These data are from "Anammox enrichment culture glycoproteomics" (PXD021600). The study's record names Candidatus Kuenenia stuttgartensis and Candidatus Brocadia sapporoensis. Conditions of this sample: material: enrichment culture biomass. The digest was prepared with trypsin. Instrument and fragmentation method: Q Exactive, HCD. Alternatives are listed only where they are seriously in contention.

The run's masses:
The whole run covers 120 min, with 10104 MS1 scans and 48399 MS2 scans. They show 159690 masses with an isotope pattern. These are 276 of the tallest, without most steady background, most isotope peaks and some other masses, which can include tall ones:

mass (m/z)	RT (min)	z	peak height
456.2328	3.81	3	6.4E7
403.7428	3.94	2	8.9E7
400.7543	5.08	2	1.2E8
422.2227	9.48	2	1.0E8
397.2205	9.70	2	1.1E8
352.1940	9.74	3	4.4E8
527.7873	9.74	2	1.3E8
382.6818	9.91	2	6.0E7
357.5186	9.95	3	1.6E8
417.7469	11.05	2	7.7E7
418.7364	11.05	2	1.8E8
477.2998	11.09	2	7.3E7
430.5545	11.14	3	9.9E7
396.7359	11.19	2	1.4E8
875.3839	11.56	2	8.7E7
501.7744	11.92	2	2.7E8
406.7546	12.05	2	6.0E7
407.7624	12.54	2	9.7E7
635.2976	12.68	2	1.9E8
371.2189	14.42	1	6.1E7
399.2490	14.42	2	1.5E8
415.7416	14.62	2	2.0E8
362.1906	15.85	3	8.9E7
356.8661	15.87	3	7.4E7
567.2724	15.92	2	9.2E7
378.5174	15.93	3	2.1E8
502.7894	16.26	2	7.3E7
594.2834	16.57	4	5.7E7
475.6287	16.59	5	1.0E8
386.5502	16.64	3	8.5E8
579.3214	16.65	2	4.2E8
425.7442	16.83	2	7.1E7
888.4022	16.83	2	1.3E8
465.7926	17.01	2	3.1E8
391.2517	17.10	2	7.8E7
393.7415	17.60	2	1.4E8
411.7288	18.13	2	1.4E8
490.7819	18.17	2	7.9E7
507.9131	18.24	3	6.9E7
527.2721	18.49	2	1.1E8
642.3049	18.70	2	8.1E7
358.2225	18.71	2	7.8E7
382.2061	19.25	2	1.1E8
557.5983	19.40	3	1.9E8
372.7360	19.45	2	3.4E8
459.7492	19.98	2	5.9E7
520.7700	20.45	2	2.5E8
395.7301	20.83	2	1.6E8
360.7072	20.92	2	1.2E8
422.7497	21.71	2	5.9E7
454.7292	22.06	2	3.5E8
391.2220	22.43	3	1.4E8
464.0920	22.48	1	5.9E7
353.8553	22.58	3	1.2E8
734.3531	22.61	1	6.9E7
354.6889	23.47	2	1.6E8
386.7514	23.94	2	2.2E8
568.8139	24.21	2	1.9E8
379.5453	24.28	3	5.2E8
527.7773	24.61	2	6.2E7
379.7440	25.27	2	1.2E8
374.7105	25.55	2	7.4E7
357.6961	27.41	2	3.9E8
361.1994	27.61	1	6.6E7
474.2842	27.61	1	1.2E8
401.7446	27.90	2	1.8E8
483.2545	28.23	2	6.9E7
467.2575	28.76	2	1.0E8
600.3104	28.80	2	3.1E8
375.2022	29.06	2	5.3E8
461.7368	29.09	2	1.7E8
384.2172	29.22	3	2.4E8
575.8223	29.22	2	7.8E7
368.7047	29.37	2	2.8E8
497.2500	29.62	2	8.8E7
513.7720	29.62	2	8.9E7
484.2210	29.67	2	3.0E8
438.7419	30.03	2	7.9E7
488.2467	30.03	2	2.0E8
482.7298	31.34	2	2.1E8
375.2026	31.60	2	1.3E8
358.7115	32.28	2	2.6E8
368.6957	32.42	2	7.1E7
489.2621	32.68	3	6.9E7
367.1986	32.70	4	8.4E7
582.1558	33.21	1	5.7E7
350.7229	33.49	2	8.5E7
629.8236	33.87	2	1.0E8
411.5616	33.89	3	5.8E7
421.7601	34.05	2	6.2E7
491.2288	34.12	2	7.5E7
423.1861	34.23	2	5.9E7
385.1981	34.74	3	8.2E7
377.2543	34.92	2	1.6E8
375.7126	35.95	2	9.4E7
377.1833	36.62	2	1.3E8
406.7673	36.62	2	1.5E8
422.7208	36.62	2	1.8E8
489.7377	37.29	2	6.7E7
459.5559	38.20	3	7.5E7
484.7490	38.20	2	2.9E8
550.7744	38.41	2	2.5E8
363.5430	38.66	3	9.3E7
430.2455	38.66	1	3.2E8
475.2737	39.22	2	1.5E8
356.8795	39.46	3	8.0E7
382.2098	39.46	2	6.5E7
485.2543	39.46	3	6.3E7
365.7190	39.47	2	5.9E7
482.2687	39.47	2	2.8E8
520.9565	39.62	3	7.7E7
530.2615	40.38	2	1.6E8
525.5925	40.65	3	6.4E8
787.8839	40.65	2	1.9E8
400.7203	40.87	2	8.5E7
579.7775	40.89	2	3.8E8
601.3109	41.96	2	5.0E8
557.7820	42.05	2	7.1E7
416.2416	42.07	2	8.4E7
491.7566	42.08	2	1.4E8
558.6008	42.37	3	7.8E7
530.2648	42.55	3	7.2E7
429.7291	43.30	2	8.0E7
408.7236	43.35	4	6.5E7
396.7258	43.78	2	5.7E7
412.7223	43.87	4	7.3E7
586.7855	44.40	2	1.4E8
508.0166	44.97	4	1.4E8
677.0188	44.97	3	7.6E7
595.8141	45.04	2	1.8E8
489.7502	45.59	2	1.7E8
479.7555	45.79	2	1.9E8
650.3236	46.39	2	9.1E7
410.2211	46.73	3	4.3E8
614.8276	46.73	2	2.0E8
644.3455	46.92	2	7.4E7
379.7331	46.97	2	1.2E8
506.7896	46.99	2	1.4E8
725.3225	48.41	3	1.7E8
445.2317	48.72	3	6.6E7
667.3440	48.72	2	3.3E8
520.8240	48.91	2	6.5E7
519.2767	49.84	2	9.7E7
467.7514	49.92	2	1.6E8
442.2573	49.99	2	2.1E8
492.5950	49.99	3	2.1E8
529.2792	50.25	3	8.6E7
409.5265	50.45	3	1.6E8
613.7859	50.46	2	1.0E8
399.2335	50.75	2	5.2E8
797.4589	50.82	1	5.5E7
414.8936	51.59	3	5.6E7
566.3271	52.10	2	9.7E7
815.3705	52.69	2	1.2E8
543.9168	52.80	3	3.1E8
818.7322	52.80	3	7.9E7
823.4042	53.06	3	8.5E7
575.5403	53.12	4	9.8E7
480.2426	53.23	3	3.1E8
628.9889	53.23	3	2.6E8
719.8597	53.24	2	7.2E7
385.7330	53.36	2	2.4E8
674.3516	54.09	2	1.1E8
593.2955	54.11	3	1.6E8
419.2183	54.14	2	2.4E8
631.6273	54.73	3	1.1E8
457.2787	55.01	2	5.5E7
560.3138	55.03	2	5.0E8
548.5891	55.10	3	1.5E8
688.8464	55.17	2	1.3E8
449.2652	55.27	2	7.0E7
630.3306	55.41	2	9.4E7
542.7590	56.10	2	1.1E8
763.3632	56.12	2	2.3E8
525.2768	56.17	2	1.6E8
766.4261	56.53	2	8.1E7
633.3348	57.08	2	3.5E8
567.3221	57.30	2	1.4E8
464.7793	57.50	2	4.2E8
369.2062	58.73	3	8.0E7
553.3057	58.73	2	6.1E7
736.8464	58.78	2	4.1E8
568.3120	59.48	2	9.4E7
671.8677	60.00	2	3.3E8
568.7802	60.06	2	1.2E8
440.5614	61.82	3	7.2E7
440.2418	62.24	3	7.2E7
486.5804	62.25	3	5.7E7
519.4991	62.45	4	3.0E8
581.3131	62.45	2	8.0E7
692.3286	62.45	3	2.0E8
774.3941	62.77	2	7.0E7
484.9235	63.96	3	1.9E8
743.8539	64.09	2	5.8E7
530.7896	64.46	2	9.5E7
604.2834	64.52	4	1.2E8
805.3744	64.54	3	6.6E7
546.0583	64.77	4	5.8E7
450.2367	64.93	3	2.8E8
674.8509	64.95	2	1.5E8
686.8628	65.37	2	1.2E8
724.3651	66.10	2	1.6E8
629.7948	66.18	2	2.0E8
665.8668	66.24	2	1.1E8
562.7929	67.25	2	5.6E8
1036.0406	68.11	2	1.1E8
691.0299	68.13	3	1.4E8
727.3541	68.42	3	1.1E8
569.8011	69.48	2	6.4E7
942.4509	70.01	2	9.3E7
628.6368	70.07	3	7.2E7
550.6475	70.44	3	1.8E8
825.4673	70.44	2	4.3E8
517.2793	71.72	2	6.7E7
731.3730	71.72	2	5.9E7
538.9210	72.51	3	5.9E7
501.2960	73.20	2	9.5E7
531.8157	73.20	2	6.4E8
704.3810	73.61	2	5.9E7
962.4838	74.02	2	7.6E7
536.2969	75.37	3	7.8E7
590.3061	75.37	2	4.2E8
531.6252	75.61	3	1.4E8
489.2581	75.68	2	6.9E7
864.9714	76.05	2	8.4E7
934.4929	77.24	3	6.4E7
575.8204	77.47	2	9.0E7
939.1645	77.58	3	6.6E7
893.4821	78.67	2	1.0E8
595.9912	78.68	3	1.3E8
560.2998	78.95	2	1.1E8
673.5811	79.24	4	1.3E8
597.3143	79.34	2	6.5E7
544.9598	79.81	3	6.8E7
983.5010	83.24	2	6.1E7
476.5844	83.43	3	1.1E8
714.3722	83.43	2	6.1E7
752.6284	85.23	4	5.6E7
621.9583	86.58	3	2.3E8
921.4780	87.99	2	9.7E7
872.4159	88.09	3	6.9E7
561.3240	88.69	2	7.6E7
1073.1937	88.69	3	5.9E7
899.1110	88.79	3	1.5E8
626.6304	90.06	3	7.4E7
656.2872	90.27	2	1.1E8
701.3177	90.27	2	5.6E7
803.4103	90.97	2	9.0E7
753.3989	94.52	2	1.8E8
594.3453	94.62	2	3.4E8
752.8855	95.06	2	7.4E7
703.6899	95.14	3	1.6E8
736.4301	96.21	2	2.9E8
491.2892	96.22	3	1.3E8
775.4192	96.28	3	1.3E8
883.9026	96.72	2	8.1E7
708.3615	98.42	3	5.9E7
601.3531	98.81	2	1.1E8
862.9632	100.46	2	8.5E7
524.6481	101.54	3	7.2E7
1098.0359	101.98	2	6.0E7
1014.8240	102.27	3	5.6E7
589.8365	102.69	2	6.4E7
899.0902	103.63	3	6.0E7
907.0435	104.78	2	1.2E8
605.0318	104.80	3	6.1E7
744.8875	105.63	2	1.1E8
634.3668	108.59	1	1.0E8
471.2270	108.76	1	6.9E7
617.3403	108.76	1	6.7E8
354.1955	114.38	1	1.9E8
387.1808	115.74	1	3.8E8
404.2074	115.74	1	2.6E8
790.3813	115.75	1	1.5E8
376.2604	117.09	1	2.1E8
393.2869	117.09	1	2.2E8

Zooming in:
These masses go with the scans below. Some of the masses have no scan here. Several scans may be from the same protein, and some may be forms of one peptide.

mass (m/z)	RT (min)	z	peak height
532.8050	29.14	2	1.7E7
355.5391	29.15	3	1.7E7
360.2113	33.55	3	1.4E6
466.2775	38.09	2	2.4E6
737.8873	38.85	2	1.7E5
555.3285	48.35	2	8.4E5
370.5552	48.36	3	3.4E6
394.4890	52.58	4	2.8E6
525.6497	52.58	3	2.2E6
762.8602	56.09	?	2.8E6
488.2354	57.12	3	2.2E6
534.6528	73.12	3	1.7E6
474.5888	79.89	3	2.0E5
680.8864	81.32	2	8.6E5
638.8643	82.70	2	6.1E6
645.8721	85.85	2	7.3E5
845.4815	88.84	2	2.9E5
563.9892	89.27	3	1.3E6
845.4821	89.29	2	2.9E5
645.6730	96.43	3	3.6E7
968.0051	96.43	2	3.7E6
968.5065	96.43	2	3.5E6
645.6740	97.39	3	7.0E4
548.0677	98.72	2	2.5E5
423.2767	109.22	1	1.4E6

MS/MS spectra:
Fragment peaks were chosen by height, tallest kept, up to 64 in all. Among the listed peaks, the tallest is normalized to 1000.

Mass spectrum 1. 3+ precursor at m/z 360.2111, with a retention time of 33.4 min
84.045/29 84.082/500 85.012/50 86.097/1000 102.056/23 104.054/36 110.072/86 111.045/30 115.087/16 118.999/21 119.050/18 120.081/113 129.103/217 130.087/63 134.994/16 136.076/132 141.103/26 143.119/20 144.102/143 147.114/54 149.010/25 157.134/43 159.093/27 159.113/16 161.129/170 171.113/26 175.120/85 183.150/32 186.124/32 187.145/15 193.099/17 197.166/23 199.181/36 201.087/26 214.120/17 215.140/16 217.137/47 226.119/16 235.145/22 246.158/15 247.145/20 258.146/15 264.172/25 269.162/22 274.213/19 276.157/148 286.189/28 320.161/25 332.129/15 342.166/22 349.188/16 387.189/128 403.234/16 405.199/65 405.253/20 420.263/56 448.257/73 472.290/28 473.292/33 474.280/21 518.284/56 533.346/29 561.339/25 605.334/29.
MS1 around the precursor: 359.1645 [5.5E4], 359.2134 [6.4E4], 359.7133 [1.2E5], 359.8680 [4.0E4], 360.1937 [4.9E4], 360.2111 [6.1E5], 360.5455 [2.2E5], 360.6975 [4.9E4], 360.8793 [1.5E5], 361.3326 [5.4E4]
Peak labels: no ion series assigned
Candidate: no reliable match

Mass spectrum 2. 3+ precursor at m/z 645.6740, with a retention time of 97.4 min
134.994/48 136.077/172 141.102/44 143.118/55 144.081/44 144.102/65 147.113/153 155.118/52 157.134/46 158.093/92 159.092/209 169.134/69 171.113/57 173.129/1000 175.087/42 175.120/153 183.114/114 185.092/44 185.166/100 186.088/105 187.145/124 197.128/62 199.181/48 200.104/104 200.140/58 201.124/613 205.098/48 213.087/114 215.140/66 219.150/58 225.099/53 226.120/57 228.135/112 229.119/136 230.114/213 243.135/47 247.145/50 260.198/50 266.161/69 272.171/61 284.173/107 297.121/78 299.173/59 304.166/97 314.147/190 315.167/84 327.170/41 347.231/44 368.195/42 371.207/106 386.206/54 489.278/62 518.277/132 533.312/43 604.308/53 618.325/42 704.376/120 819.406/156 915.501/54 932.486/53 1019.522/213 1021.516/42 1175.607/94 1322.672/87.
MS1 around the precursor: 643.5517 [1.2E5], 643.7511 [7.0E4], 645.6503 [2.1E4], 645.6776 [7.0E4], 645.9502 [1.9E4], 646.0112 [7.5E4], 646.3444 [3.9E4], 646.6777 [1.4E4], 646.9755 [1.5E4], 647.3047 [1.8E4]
Peak labels: y1 = 147.113; int NA-CO = 158.093; a2 = 173.129; b2-H2O = 183.114; int NA = 186.088; int AQ = 200.104; int LN-CO = 200.140; b2 = 201.124; int FG = 205.098; int VF-CO = 219.150; int SH = 225.099; int LN = 228.135; int ID = 229.119; int VF = 247.145; y2-H2O = 266.161; y2 = 284.173; int LNA = 299.173; int VFG = 304.166; int NAQ = 314.147; b3 = 315.167; b4-H2O = 368.195; y3 = 371.207; b4 = 386.206; y4 = 518.277; y6 = 704.376; y7 = 819.406; y8 = 932.486; y9 = 1019.522; y11 = 1175.607; y12 = 1322.672
Candidate: SLNAQVFGVSIDSVFSHK, almost certain, 99%

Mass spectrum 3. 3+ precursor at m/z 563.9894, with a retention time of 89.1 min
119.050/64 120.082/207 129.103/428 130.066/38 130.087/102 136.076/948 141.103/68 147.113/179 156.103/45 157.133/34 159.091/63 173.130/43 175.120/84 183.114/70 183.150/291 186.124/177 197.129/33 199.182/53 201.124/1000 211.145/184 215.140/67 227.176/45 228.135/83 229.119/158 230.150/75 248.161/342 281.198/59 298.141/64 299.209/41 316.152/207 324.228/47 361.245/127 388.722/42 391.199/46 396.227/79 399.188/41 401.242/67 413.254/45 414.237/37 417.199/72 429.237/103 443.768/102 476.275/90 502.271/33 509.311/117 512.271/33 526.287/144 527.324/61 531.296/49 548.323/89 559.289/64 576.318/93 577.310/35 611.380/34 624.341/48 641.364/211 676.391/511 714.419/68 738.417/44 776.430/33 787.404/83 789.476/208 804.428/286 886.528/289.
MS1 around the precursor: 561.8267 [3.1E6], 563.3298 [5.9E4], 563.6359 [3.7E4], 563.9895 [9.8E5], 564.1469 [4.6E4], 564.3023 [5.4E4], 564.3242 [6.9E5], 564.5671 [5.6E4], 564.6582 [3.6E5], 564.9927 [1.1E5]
Peak labels: y1-H2O = 129.103; y1-NH3 = 130.087; immonium Y = 136.076; y1 = 147.113; int PL-CO = 183.150; int GK = 186.124; int IT-H2O = 197.129; int LL-CO = 199.182; a2 = 201.124; int PL = 211.145; int IT = 215.140; int LL = 227.176; int LN = 228.135; b2 = 229.119; y2-H2O = 230.150; y2 = 248.161; int LSD-H2O = 298.141; int LGK = 299.209; int LSD = 316.152; int PLL = 324.228; y3 = 361.245; int LNY = 391.199; b4-H2O = 396.227; int GKLN = 413.254; b4 = 414.237; int SDIT = 417.199; int LLSD = 429.237; y8^2 = 443.768; y4 = 476.275; b5-H2O = 509.311; int PLLSD = 526.287; b5 = 527.324; b6-NH3 = 624.341; b6 = 641.364; y6 = 676.391; a7 = 776.430; b7-NH3 = 787.404; y7 = 789.476; b7 = 804.428; y8 = 886.528
Candidate: DLGKLNYPLLSDITK, almost certain, 99%

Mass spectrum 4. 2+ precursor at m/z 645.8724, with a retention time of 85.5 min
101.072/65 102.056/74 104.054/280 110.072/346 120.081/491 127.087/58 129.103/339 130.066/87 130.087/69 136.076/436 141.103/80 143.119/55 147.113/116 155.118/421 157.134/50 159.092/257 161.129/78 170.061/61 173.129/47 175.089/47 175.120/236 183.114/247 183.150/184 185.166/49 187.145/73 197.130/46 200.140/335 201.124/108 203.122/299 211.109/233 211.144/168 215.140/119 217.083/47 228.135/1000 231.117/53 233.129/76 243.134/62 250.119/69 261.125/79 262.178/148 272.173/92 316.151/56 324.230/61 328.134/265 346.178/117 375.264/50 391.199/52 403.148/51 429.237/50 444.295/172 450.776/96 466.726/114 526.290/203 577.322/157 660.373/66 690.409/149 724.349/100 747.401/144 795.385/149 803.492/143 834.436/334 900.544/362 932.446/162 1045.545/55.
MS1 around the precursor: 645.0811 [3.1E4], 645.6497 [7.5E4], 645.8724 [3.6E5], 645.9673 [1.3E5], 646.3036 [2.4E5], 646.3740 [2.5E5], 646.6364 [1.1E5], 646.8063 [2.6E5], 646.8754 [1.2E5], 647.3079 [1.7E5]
Peak labels: no ion series assigned
Candidate: unassigned

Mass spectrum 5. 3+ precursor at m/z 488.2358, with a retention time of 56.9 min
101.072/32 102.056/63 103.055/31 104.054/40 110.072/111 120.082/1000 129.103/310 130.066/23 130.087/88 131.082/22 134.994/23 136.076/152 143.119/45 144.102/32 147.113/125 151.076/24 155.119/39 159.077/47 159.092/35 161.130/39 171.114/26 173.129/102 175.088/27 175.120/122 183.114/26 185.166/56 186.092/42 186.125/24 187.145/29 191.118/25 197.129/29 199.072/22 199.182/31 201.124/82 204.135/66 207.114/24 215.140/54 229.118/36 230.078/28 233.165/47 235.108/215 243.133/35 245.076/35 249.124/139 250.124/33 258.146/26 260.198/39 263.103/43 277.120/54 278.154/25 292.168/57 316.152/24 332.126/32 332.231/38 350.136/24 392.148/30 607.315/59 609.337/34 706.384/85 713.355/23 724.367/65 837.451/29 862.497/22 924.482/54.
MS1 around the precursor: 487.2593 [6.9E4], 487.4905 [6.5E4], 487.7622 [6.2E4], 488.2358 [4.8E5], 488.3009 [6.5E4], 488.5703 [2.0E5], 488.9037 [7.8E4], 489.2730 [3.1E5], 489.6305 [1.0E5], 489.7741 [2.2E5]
Peak labels: immonium E = 102.056; immonium F = 120.082; y1-H2O = 129.103; y1-NH3 = 130.087; immonium Y = 136.076; y1 = 147.113; int SL-CO = 173.129; int SL-H2O = 183.114; y2-H2O = 186.125; int SL = 201.124; y2 = 204.135; int FS-CO = 207.114; int LD = 229.118; int DN = 230.078; int FS = 235.108; int ED = 245.076; a2 = 249.124; int DF = 263.103; b2 = 277.120; int YK = 292.168; int SLD = 316.152; int DFS-H2O = 332.126; y3 = 332.231; int DFS = 350.136; b3 = 392.148; y5 = 609.337; y6 = 724.367; y7 = 837.451; y8 = 924.482
Candidate: FEDFSLDNYKGK, almost certain, 99%

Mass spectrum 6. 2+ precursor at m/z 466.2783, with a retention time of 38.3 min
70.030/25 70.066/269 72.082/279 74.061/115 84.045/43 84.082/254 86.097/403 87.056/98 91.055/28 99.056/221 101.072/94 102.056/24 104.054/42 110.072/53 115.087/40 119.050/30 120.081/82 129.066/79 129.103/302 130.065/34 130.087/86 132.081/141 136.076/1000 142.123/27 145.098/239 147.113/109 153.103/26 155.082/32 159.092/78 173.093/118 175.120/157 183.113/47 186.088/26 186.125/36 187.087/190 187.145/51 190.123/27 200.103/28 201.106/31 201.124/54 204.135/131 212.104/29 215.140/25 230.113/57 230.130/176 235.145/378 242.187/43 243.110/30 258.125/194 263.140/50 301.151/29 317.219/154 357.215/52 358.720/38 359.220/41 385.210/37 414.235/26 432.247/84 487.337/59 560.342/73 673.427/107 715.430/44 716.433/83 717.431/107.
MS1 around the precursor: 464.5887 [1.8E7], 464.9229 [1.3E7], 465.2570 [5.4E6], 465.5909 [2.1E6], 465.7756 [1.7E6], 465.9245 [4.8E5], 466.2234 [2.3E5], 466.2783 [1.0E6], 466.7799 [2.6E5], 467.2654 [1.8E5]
Peak labels: immonium K-NH3 = 84.082; immonium L/I = 86.097; y1-H2O = 129.103; y1-NH3 = 130.087; y1 = 147.113; immonium W = 159.092; y2-H2O = 186.125; y2 = 204.135; a2 = 230.130; b2 = 258.125; y3 = 317.219; int LKD = 357.215; y4-H2O = 414.235; y4 = 432.247; y5 = 560.342; y6 = 673.427
Candidate: AWLKDLGK isolated at M+1, almost certain, 99%

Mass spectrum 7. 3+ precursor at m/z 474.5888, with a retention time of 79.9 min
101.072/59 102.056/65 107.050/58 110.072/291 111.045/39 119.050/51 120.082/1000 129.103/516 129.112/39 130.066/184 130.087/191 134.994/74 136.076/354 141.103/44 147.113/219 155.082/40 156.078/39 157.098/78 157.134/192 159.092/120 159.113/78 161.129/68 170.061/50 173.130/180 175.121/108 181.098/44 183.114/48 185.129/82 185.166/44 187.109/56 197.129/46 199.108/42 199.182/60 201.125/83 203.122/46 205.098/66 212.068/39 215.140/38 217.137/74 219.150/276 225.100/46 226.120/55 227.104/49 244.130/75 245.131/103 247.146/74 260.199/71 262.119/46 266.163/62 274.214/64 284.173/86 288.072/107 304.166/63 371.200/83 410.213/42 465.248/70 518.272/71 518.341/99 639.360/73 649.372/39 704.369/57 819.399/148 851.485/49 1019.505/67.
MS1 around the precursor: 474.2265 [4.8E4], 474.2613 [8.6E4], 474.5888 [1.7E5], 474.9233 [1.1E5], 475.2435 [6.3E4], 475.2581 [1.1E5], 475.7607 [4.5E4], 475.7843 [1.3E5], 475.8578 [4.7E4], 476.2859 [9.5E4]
Against scan 2, this peptide measures about 513.26 Da lighter. The peaks in common include scan 2's y1, y2, y3, y4, y6, y7 and y9.
Peak labels: immonium H = 110.072; immonium F = 120.082; y1-H2O = 129.103; y1-NH3 = 130.087; y1 = 147.113; a2 = 219.150; int GVS-H2O = 226.120; int GVS = 244.130; b2 = 247.146; y2-H2O = 266.163; y2 = 284.173; b3 = 304.166; y3 = 371.200; y4 = 518.272; y6 = 704.369; y7 = 819.399; y9 = 1019.505
Candidate: VFGVSIDSVFSHK, almost certain, 99%

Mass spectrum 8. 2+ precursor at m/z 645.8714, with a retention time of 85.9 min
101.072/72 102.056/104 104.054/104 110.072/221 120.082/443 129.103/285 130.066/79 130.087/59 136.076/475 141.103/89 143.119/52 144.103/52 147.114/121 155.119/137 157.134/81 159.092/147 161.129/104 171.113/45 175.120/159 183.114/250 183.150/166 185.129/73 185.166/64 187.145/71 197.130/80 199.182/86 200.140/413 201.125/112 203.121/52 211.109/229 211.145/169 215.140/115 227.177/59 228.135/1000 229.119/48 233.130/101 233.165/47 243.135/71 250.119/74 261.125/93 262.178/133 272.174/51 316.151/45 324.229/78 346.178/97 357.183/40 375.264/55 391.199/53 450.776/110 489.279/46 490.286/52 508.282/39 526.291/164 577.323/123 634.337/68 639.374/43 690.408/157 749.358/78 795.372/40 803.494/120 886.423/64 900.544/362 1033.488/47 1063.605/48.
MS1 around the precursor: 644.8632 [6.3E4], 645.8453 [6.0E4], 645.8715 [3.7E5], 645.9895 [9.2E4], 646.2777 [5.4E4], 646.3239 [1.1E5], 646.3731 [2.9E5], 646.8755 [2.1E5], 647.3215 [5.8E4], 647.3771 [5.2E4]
Peak labels: no ion series assigned
Candidate: no peptide assigned

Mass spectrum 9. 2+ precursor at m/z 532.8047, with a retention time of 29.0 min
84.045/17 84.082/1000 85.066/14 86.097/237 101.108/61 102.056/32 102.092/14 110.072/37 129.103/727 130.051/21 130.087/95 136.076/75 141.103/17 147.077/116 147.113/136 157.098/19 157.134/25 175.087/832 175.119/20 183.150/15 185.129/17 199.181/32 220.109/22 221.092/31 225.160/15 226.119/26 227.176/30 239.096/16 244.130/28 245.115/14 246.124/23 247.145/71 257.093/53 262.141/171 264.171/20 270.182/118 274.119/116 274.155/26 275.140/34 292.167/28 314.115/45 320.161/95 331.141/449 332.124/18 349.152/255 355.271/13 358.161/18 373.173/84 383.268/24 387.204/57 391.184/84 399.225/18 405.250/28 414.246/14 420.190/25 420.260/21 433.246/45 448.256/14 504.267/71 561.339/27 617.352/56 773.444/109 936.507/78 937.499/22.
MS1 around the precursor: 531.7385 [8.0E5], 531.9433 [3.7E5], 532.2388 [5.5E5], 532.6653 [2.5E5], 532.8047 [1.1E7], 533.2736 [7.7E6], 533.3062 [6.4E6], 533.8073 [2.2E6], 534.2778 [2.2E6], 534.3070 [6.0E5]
Peak labels: immonium E-H2O = 84.045; immonium K-NH3 = 84.082; immonium L/I = 86.097; a1 = 101.108; immonium E = 102.056; y1-H2O = 129.103; y1-NH3 = 130.087; immonium Y = 136.076; y1 = 147.113; y2-H2O = 244.130; y2-NH3 = 245.115; y2 = 262.141; a2 = 264.171; int GVL = 270.182; b2-H2O = 274.155; b2-NH3 = 275.140; b2 = 292.167; int YGV = 320.161; int IED = 358.161; y3-H2O = 373.173; int GVLI = 383.268; y3 = 391.184; a4 = 420.260; int YGVL = 433.246; b4 = 448.256; y4 = 504.267; b5 = 561.339; y5 = 617.352; y7 = 773.444; y8 = 936.507
Candidate: KYGVLIEDK, almost certain, 99%

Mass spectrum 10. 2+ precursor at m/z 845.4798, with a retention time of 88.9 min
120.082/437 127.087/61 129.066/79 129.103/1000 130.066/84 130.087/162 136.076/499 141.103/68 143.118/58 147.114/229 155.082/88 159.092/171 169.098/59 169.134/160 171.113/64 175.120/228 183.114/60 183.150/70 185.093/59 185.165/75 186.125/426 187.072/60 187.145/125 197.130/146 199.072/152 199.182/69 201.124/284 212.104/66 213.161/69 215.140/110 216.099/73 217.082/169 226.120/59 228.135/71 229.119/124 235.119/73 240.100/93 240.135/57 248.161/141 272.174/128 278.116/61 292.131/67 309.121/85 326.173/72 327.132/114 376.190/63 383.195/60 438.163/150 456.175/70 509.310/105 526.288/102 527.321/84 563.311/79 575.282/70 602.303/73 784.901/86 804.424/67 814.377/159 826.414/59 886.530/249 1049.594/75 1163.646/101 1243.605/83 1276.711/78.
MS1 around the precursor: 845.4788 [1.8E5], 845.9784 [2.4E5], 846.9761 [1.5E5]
Same neutral mass as scan 3, in a different charge state and at about the same time. Recurring here: scan 3's b2, b5, b7, y1, y2 and y8.
Peak labels: y1-H2O = 129.103; y1-NH3 = 130.087; immonium Y = 136.076; y1 = 147.114; a2 = 201.124; b2 = 229.119; y2 = 248.161; b5-H2O = 509.310; int PLLSD = 526.288; b5 = 527.321; y5 = 563.311; b7 = 804.424; y8 = 886.530; y9 = 1049.594; y10 = 1163.646; y11 = 1276.711
Candidate: DLGKLNYPLLSDITK, almost certain, 99%

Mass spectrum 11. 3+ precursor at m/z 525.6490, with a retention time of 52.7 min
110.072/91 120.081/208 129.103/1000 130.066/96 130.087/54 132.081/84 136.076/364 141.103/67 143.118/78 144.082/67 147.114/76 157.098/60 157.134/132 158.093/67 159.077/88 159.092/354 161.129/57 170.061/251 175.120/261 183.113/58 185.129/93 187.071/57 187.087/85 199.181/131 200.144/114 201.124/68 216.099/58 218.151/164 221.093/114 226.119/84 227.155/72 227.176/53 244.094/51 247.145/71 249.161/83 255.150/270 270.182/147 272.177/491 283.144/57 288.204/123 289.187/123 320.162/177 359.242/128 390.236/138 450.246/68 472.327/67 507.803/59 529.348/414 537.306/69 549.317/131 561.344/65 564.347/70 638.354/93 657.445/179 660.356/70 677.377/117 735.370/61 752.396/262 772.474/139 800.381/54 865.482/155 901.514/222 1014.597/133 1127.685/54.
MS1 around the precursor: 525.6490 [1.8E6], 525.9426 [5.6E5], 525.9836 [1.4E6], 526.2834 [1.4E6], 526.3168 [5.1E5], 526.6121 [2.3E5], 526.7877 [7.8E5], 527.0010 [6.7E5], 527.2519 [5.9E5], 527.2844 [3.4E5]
Relative to scan 9, the neutral mass is about 510.33 Da heavier. Recurring here: that scan's b5. Shifted by that mass: scan 9's y1 to 657.445 (y6 here), y2 to 772.474 (y7 here), y3 to 901.514 (y8 here), y4 to 1014.597 (y9 here), y5 to 1127.685 (y10 here).
Peak labels: immonium Y = 136.076; y1-NH3 = 158.093; y1 = 175.120; int GVL = 270.182; y2 = 288.204; int YGV = 320.162; y3 = 359.242; y4 = 472.327; y9^2 = 507.803; y5 = 529.348; b5 = 561.344; y10^2 = 564.347; y6 = 657.445; y7 = 772.474; y8 = 901.514; y9 = 1014.597; y10 = 1127.685
Candidate: KYGVLIEDKGIALR, almost certain, 99%

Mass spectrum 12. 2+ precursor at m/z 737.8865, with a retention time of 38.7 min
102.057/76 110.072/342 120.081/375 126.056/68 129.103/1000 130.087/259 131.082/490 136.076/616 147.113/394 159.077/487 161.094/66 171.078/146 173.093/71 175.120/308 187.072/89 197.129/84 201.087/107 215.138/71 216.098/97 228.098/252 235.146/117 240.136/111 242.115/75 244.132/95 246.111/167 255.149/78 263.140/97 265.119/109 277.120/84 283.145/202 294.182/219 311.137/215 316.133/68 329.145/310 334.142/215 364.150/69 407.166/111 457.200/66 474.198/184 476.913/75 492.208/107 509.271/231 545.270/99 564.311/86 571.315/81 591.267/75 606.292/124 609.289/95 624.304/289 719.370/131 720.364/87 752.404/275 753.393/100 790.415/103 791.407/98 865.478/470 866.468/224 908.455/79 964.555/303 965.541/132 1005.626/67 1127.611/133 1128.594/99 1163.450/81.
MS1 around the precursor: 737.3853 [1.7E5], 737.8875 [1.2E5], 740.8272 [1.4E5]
Peak labels: immonium F = 120.081; y1-H2O = 129.103; y1-NH3 = 130.087; a2 = 131.082; immonium Y = 136.076; y1 = 147.113; b2 = 159.077; int SQ = 216.098; b3-H2O = 228.098; int YV-CO = 235.146; int KD = 244.132; b3 = 246.111; int YV = 263.140; int TY = 265.119; y2 = 294.182; b4-H2O = 329.145; b5-H2O = 492.208; y4 = 509.271; y9^2 = 564.311; y5-H2O = 606.292; b6 = 609.289; y5 = 624.304; y6 = 752.404; y7 = 865.478; y8 = 964.555; y9 = 1127.611
Candidate: SASTYVIKDSQFK isolated at M+1, almost certain, 99%

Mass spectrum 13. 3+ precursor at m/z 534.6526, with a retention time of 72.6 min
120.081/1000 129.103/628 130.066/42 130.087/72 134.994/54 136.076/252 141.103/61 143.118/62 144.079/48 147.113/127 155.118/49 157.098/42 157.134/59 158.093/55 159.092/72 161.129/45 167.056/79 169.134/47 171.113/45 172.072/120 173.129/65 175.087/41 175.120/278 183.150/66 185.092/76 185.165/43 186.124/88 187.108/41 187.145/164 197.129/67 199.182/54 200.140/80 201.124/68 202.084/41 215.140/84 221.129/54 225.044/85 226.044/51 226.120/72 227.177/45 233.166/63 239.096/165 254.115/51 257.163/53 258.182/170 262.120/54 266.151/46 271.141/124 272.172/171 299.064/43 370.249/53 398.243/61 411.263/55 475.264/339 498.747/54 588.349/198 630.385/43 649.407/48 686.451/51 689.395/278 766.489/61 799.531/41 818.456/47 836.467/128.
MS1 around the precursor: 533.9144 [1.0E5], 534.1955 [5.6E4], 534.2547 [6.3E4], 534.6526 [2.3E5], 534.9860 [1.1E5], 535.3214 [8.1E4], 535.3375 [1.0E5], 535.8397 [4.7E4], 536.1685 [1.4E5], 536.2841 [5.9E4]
Peak labels: immonium F = 120.081; y1-NH3 = 158.093; y1 = 175.120; b5-H2O^2 = 233.166; y2-NH3 = 257.163; b4 = 370.249; y4 = 475.264; y5 = 588.349; b7-H2O = 649.407; y6 = 689.395; b8 = 766.489; y7-H2O = 818.456; y7 = 836.467
Candidate: LKAGLPSVFTISNVR, highly likely, 90%

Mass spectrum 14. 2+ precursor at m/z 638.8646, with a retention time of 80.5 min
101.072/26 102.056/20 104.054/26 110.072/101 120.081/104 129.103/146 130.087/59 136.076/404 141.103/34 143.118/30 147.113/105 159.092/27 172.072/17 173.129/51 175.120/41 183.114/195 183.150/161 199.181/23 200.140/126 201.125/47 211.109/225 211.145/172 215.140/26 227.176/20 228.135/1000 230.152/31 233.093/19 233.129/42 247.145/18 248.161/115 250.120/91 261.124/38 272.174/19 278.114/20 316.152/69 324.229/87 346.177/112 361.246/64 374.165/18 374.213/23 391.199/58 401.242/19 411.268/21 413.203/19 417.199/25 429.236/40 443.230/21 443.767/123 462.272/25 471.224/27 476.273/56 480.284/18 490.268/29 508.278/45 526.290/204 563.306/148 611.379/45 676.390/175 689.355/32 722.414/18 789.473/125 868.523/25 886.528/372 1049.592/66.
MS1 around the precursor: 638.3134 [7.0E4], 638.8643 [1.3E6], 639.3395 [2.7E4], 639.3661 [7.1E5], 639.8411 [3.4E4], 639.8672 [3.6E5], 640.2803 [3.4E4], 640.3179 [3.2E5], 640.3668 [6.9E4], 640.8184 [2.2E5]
Against scan 10, this peptide measures about 413.23 Da lighter. Recurring here: scan 10's y1, y2, y5, y8 and y9. Shifted by that mass: scan 10's b7 to 391.199 (b3 here).
Peak labels: y1-H2O = 129.103; y1-NH3 = 130.087; immonium Y = 136.076; y1 = 147.113; int LS-CO = 173.129; int LS-H2O = 183.114; int PL-CO = 183.150; int LL-CO = 199.181; a2 = 200.140; int LS = 201.125; b2-NH3 = 211.109; int PL = 211.145; int IT = 215.140; int LL = 227.176; b2 = 228.135; y2-H2O = 230.152; int YP-CO = 233.129; y2 = 248.161; int NY-CO = 250.120; int YP = 261.124; int NY = 278.114; int LSD = 316.152; int PLL = 324.229; y3 = 361.246; b3 = 391.199; int SDIT = 417.199; int LLSD = 429.236; y8^2 = 443.767; b4-NH3 = 471.224; y4 = 476.273; int PLLSD = 526.290; y5 = 563.306; y6 = 676.390; y7 = 789.473; y8-H2O = 868.523; y8 = 886.528; y9 = 1049.592
Candidate: LNYPLLSDITK, almost certain, 99%

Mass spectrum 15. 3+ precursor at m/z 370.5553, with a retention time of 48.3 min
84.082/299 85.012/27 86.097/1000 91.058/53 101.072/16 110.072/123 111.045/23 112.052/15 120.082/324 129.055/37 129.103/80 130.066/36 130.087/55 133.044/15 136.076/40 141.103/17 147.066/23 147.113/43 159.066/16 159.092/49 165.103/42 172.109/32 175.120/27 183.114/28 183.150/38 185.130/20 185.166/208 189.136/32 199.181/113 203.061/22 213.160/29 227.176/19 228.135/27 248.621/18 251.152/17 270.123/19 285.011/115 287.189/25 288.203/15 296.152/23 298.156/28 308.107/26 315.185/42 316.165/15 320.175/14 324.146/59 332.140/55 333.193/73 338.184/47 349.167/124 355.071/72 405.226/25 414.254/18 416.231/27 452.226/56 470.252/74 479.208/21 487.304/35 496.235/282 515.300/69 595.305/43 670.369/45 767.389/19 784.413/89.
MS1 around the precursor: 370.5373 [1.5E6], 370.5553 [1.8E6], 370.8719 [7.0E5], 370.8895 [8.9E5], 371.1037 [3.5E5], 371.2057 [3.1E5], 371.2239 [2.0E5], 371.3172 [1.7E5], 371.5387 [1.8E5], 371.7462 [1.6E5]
Peak labels: immonium K-NH3 = 84.082; immonium L/I = 86.097; immonium H = 110.072; y1-H2O = 129.103; y1-NH3 = 130.087; y1 = 147.113; immonium W = 159.092; a2 = 185.166; int II-CO = 199.181; b2 = 213.160; int II = 227.176; int IN = 228.135; int IH = 251.152; int HW-CO = 296.152; y2-H2O = 315.185; y2-NH3 = 316.165; int SIH-H2O = 320.175; int HW = 324.146; y2 = 333.193; int SIH = 338.184; int NSIH = 452.226; y3 = 470.252; y5 = 670.369; y6-NH3 = 767.389; y6 = 784.413
Candidate: VIINSIHWK, almost certain, 99%

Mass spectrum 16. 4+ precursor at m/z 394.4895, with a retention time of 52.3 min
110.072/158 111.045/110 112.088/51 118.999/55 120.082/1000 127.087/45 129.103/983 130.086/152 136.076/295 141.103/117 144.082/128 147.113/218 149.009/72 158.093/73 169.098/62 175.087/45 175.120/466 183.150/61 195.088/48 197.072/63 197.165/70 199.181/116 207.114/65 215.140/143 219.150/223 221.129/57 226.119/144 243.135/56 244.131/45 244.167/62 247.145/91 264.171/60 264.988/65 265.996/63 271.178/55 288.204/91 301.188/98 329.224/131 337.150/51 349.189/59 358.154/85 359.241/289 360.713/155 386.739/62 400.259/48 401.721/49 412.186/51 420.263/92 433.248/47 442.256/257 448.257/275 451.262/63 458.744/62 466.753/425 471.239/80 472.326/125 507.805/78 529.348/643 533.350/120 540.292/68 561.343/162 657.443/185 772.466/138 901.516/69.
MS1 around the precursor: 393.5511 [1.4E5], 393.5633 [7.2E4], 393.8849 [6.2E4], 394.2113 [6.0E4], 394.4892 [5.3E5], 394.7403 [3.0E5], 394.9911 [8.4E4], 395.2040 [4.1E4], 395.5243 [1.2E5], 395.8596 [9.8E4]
Same neutral mass as scan 11, in a different charge state and at about the same time. Shared peaks include scan 11's y2, y3, y4, y5, y6, y7, y8 and y9^2.
Peak labels: immonium R-NH3 = 112.088; immonium Y = 136.076; y1-NH3 = 158.093; y1 = 175.120; a2 = 264.171; y2-NH3 = 271.178; y2 = 288.204; y6^2 = 329.224; b3 = 349.189; y3 = 359.241; y7^2 = 386.739; a4 = 420.263; int YGVL = 433.248; y8-H2O^2 = 442.256; b4 = 448.257; y8^2 = 451.262; y4 = 472.326; y9^2 = 507.805; y5 = 529.348; a5 = 533.350; b5 = 561.343; y6 = 657.443; y7 = 772.466; y8 = 901.516
Candidate: KYGVLIEDKGIALR, almost certain, 99%

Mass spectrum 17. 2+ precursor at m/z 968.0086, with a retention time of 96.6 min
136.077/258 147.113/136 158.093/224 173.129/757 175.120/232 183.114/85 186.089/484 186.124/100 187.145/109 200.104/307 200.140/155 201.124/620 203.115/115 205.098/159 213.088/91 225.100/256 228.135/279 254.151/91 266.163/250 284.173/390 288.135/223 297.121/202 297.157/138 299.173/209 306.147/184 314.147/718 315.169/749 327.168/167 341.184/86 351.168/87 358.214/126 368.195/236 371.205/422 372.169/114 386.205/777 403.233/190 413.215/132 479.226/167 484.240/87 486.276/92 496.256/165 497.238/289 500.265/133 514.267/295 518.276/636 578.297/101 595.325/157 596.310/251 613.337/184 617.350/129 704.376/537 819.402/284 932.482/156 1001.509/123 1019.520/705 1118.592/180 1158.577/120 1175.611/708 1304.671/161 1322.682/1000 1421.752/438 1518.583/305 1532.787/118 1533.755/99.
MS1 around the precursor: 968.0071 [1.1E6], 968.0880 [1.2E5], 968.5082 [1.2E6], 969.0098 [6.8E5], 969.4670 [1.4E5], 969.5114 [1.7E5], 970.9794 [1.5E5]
The same neutral mass as scan 2, in a different charge state. Recurring here: scan 2's y3, y4, y6, y7, y8, y9, y11 and y12.
Peak labels: y1 = 147.113; int NA-CO = 158.093; a2 = 173.129; b2-H2O = 183.114; int NA = 186.089; int AQ = 200.104; int LN-CO = 200.140; b2 = 201.124; int FG = 205.098; int SH = 225.100; int LN = 228.135; y2-H2O = 266.163; y2 = 284.173; b3-H2O = 297.157; int LNA = 299.173; int NAQ = 314.147; b3 = 315.169; b4-H2O = 368.195; y3 = 371.205; int FSH = 372.169; b4 = 386.205; int VFGV = 403.233; int NAQV = 413.215; b5-H2O = 496.256; b5-NH3 = 497.238; y4-H2O = 500.265; b5 = 514.267; y4 = 518.276; b6-H2O = 595.325; b6-NH3 = 596.310; b6 = 613.337; y5 = 617.350; y6 = 704.376; y7 = 819.402; y8 = 932.482; y9-H2O = 1001.509; y9 = 1019.520; y10 = 1118.592; y11-NH3 = 1158.577; y11 = 1175.611; y12-H2O = 1304.671; y12 = 1322.682; y13 = 1421.752; y14-NH3 = 1532.787
Candidate: SLNAQVFGVSIDSVFSHK, almost certain, 99%

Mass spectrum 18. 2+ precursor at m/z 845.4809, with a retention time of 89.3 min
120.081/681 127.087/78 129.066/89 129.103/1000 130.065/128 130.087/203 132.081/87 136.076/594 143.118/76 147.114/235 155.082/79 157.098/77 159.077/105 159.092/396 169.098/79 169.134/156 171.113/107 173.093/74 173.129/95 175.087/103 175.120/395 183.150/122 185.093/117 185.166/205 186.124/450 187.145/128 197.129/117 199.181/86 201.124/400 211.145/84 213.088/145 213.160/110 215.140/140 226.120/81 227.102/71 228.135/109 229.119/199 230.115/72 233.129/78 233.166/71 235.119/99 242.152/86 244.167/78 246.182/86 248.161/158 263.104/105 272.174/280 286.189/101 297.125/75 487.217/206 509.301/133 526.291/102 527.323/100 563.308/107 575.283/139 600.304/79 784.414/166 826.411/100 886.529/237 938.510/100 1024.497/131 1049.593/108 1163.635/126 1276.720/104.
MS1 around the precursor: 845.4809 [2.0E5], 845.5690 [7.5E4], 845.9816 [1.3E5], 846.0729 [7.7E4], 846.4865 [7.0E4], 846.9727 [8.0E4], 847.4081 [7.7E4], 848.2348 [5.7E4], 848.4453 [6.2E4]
The same neutral mass as scan 3, at another charge and at about the same time. Shared peaks include scan 3's b2, b5, y1, y2 and y8.
Peak labels: y1-H2O = 129.103; y1-NH3 = 130.087; immonium Y = 136.076; y1 = 147.114; a2 = 201.124; b2 = 229.119; y2 = 248.161; int PLLSD = 526.291; b5 = 527.323; y5 = 563.308; y8 = 886.529; y9 = 1049.593; y10 = 1163.635; y11 = 1276.720
Candidate: DLGKLNYPLLSDITK, almost certain, 99%

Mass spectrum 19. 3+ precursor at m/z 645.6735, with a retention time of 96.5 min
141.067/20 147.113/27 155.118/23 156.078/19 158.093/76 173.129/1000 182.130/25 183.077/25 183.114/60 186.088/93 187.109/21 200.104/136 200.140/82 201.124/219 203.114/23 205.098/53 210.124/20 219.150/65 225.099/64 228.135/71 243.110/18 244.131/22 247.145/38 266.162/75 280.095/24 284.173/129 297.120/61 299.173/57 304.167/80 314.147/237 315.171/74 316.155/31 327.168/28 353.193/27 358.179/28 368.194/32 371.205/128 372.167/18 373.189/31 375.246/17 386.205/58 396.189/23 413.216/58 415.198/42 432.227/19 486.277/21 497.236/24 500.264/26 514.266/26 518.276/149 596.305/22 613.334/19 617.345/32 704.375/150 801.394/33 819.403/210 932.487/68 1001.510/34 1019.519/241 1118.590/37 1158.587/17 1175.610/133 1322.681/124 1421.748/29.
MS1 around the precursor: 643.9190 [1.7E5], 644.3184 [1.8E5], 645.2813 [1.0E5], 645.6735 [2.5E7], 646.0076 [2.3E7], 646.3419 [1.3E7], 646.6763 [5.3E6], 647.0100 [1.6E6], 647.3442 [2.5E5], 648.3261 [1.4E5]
The same precursor as scan 2. Shared peaks include scan 2's y3, y4, y6, y7, y8, y9, y11 and y12.
Peak labels: y1 = 147.113; int NA-CO = 158.093; a2 = 173.129; b2-H2O = 183.114; int NA = 186.088; int VS = 187.109; int AQ = 200.104; int LN-CO = 200.140; b2 = 201.124; int FG = 205.098; int VF-CO = 219.150; int SH = 225.099; int LN = 228.135; int GVS = 244.131; int VF = 247.145; y2-H2O = 266.162; y2 = 284.173; int LNA = 299.173; int VFG = 304.167; int NAQ = 314.147; b3 = 315.171; int SID = 316.155; y3-H2O = 353.193; b4-H2O = 368.194; y3 = 371.205; int FSH = 372.167; b4 = 386.205; int NAQV = 413.216; int QVFG = 432.227; b5-NH3 = 497.236; y4-H2O = 500.264; b5 = 514.266; y4 = 518.276; b6-NH3 = 596.305; b6 = 613.334; y5 = 617.345; y6 = 704.375; y7-H2O = 801.394; y7 = 819.403; y8 = 932.487; y9-H2O = 1001.510; y9 = 1019.519; y10 = 1118.590; y11-NH3 = 1158.587; y11 = 1175.610; y12 = 1322.681; y13 = 1421.748
Candidate: SLNAQVFGVSIDSVFSHK, almost certain, 99%

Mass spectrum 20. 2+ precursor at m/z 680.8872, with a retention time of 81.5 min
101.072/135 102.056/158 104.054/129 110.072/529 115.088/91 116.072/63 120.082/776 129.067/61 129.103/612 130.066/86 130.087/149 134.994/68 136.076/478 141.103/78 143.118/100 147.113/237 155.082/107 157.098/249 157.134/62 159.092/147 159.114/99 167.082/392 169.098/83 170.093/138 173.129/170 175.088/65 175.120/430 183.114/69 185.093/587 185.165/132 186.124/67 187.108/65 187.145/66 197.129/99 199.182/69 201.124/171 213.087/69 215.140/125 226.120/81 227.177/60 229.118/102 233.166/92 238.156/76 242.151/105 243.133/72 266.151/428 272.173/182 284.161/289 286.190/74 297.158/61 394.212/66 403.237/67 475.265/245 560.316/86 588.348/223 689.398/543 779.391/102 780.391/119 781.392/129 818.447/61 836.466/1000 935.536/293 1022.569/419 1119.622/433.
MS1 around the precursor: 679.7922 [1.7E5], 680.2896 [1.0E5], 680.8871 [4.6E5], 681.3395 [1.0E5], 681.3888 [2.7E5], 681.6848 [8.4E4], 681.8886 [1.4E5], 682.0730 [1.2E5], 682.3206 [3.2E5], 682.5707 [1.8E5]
Compared with scan 13, this peptide measures about 241.18 Da lighter. Recurring here: that scan's y1, y4, y5, y6 and y7.
Peak labels: a2 = 101.072; immonium F = 120.082; b2 = 129.067; y1 = 175.120; b3 = 242.151; int PSV-H2O = 266.151; int PSV = 284.161; y4 = 475.265; y10^2 = 560.316; y5 = 588.348; y6 = 689.398; y7 = 836.466; y8 = 935.536; y9 = 1022.569; y10 = 1119.622
Candidate: AGLPSVFTISNVR, almost certain, 99%

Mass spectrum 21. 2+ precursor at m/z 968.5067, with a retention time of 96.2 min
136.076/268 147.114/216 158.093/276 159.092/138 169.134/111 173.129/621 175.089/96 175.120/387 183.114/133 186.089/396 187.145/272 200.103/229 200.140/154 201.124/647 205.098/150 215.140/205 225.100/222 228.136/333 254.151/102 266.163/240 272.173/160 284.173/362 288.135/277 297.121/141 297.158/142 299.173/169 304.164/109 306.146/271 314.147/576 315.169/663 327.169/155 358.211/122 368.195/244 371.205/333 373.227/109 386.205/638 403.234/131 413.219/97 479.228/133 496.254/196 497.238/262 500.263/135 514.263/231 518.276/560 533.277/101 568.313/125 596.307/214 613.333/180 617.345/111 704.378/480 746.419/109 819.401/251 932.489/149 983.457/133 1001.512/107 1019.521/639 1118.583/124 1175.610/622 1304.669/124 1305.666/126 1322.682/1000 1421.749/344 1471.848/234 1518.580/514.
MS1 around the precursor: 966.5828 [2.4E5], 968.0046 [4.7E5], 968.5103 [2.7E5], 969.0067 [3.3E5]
Peak labels: y1 = 147.114; int NA-CO = 158.093; a2 = 173.129; b2-H2O = 183.114; int NA = 186.089; int AQ = 200.103; int LN-CO = 200.140; b2 = 201.124; int FG = 205.098; int SH = 225.100; int LN = 228.136; y2-H2O = 266.163; y2 = 284.173; b3-H2O = 297.158; int LNA = 299.173; int VFG = 304.164; int NAQ = 314.147; b3 = 315.169; a4 = 358.211; b4-H2O = 368.195; y3 = 371.205; b4 = 386.205; int VFGV = 403.234; int NAQV = 413.219; b5-H2O = 496.254; b5-NH3 = 497.238; y4-H2O = 500.263; b5 = 514.263; y4 = 518.276; b6-NH3 = 596.307; b6 = 613.333; y5 = 617.345; y6 = 704.378; y7 = 819.401; y8 = 932.489; y9-H2O = 1001.512; y9 = 1019.521; y10 = 1118.583; y11 = 1175.610; y12-H2O = 1304.669; y12-NH3 = 1305.666; y12 = 1322.682; y13 = 1421.749
Candidate: SLNAQVFGVSIDSVFSHK isolated at M+1, almost certain, 99%

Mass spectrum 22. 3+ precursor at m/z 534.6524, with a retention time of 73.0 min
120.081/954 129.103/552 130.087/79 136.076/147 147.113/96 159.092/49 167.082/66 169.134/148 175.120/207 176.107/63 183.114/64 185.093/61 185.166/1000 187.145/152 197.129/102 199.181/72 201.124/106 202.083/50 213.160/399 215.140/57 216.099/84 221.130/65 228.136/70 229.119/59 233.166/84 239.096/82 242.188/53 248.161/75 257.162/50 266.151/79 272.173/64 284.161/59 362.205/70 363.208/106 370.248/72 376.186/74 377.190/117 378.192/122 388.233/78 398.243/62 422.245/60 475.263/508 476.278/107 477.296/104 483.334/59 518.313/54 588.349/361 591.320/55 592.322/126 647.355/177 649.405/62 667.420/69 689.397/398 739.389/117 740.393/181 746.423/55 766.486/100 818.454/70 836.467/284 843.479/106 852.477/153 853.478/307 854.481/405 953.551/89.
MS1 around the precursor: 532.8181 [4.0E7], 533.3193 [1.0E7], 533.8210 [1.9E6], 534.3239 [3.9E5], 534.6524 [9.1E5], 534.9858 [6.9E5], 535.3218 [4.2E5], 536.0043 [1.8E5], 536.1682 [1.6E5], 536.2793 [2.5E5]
Same precursor as scan 13 and at about the same time. The peaks in common include that scan's b4, b8, y1, y4, y5, y6 and y7.
Peak labels: immonium F = 120.081; y1 = 175.120; b5-H2O^2 = 233.166; b2 = 242.188; y2-NH3 = 257.162; int PSV-H2O = 266.151; int PSV = 284.161; b4 = 370.248; y3 = 388.233; y4 = 475.263; b5 = 483.334; y5 = 588.349; b7-H2O = 649.405; b7 = 667.420; y6 = 689.397; b8 = 766.486; y7-H2O = 818.454; y7 = 836.467
Candidate: LKAGLPSVFTISNVR, almost certain, 99%

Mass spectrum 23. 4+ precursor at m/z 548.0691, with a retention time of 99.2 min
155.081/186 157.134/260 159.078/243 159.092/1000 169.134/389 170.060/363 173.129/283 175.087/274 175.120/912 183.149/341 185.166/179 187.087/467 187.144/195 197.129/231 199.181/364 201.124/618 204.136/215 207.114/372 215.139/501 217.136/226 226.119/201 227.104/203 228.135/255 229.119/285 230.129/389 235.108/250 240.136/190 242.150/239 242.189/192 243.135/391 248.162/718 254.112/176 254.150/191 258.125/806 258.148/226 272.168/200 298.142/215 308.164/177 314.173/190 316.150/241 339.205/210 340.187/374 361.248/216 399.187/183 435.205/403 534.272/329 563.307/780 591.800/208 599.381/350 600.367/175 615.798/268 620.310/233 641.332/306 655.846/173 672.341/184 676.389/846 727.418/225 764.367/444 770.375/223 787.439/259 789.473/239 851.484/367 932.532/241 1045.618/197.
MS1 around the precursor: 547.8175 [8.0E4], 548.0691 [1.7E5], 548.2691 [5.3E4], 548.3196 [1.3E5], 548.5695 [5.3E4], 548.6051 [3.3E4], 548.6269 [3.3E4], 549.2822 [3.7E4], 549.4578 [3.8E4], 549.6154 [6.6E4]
Peak labels: immonium W = 159.092; a2 = 230.129; y2 = 248.162; b2 = 258.125; int LSD-H2O = 298.142; int LSD = 316.150; y3 = 361.248; y5 = 563.307; y6 = 676.389; b6 = 727.418; y7 = 789.473
Candidate: AWLKDLGKLNYPLLSDITK isolated at M+1, highly likely, 90%

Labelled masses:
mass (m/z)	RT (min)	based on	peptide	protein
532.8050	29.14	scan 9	KYGVLIEDK	Alkyl hydroperoxide reductase C (Q1PVM6)
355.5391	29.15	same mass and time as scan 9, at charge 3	KYGVLIEDK	Alkyl hydroperoxide reductase C (Q1PVM6)
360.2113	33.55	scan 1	not assigned	-
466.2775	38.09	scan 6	AWLKDLGK isolated at M+1	Alkyl hydroperoxide reductase C (Q1PVM6)
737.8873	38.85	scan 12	SASTYVIKDSQFK isolated at M+1	Exported protein (Q1Q0L0)
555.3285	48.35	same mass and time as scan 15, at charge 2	VIINSIHWK	Exported protein (Q1Q0L0)
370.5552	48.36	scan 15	VIINSIHWK	Exported protein (Q1Q0L0)
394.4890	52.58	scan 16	KYGVLIEDKGIALR	Alkyl hydroperoxide reductase C (Q1PVM6)
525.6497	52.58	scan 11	KYGVLIEDKGIALR	Alkyl hydroperoxide reductase C (Q1PVM6)
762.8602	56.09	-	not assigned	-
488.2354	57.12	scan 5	FEDFSLDNYKGK	Alkyl hydroperoxide reductase C (Q1PVM6)
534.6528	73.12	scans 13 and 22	LKAGLPSVFTISNVR	Exported protein (Q1Q0L0)
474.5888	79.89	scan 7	VFGVSIDSVFSHK	Alkyl hydroperoxide reductase C (Q1PVM6)
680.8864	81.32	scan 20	AGLPSVFTISNVR	Exported protein (Q1Q0L0)
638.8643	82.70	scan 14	LNYPLLSDITK	Alkyl hydroperoxide reductase C (Q1PVM6)
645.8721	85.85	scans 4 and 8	not assigned	-
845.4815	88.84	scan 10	DLGKLNYPLLSDITK	Alkyl hydroperoxide reductase C (Q1PVM6)
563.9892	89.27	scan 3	DLGKLNYPLLSDITK	Alkyl hydroperoxide reductase C (Q1PVM6)
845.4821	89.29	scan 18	DLGKLNYPLLSDITK	Alkyl hydroperoxide reductase C (Q1PVM6)
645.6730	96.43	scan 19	SLNAQVFGVSIDSVFSHK	Alkyl hydroperoxide reductase C (Q1PVM6)
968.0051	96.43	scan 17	SLNAQVFGVSIDSVFSHK	Alkyl hydroperoxide reductase C (Q1PVM6)
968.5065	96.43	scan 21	SLNAQVFGVSIDSVFSHK isolated at M+1	Alkyl hydroperoxide reductase C (Q1PVM6)
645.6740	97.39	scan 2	SLNAQVFGVSIDSVFSHK	Alkyl hydroperoxide reductase C (Q1PVM6)
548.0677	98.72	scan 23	AWLKDLGKLNYPLLSDITK isolated at M+1	Alkyl hydroperoxide reductase C (Q1PVM6)
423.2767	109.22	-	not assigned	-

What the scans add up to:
- Scans 2, 3, 5, 6, 7, 9, 10, 11, 14, 16, 17, 18, 19, 21 and 23: 9 peptides of Alkyl hydroperoxide reductase C (kustc0541, Q1PVM6, Kuenenia stuttgartiensis). These scans cover residues 26-37, 68-104 and 109-122 of its 177 residues.
- Scans 12, 13, 15, 20 and 22: 4 peptides of Exported protein (KsCSTR_27380, Q1Q0L0, Kuenenia stuttgartiensis). These scans cover residues 33-47, 89-101 and 110-118 of its 121 residues.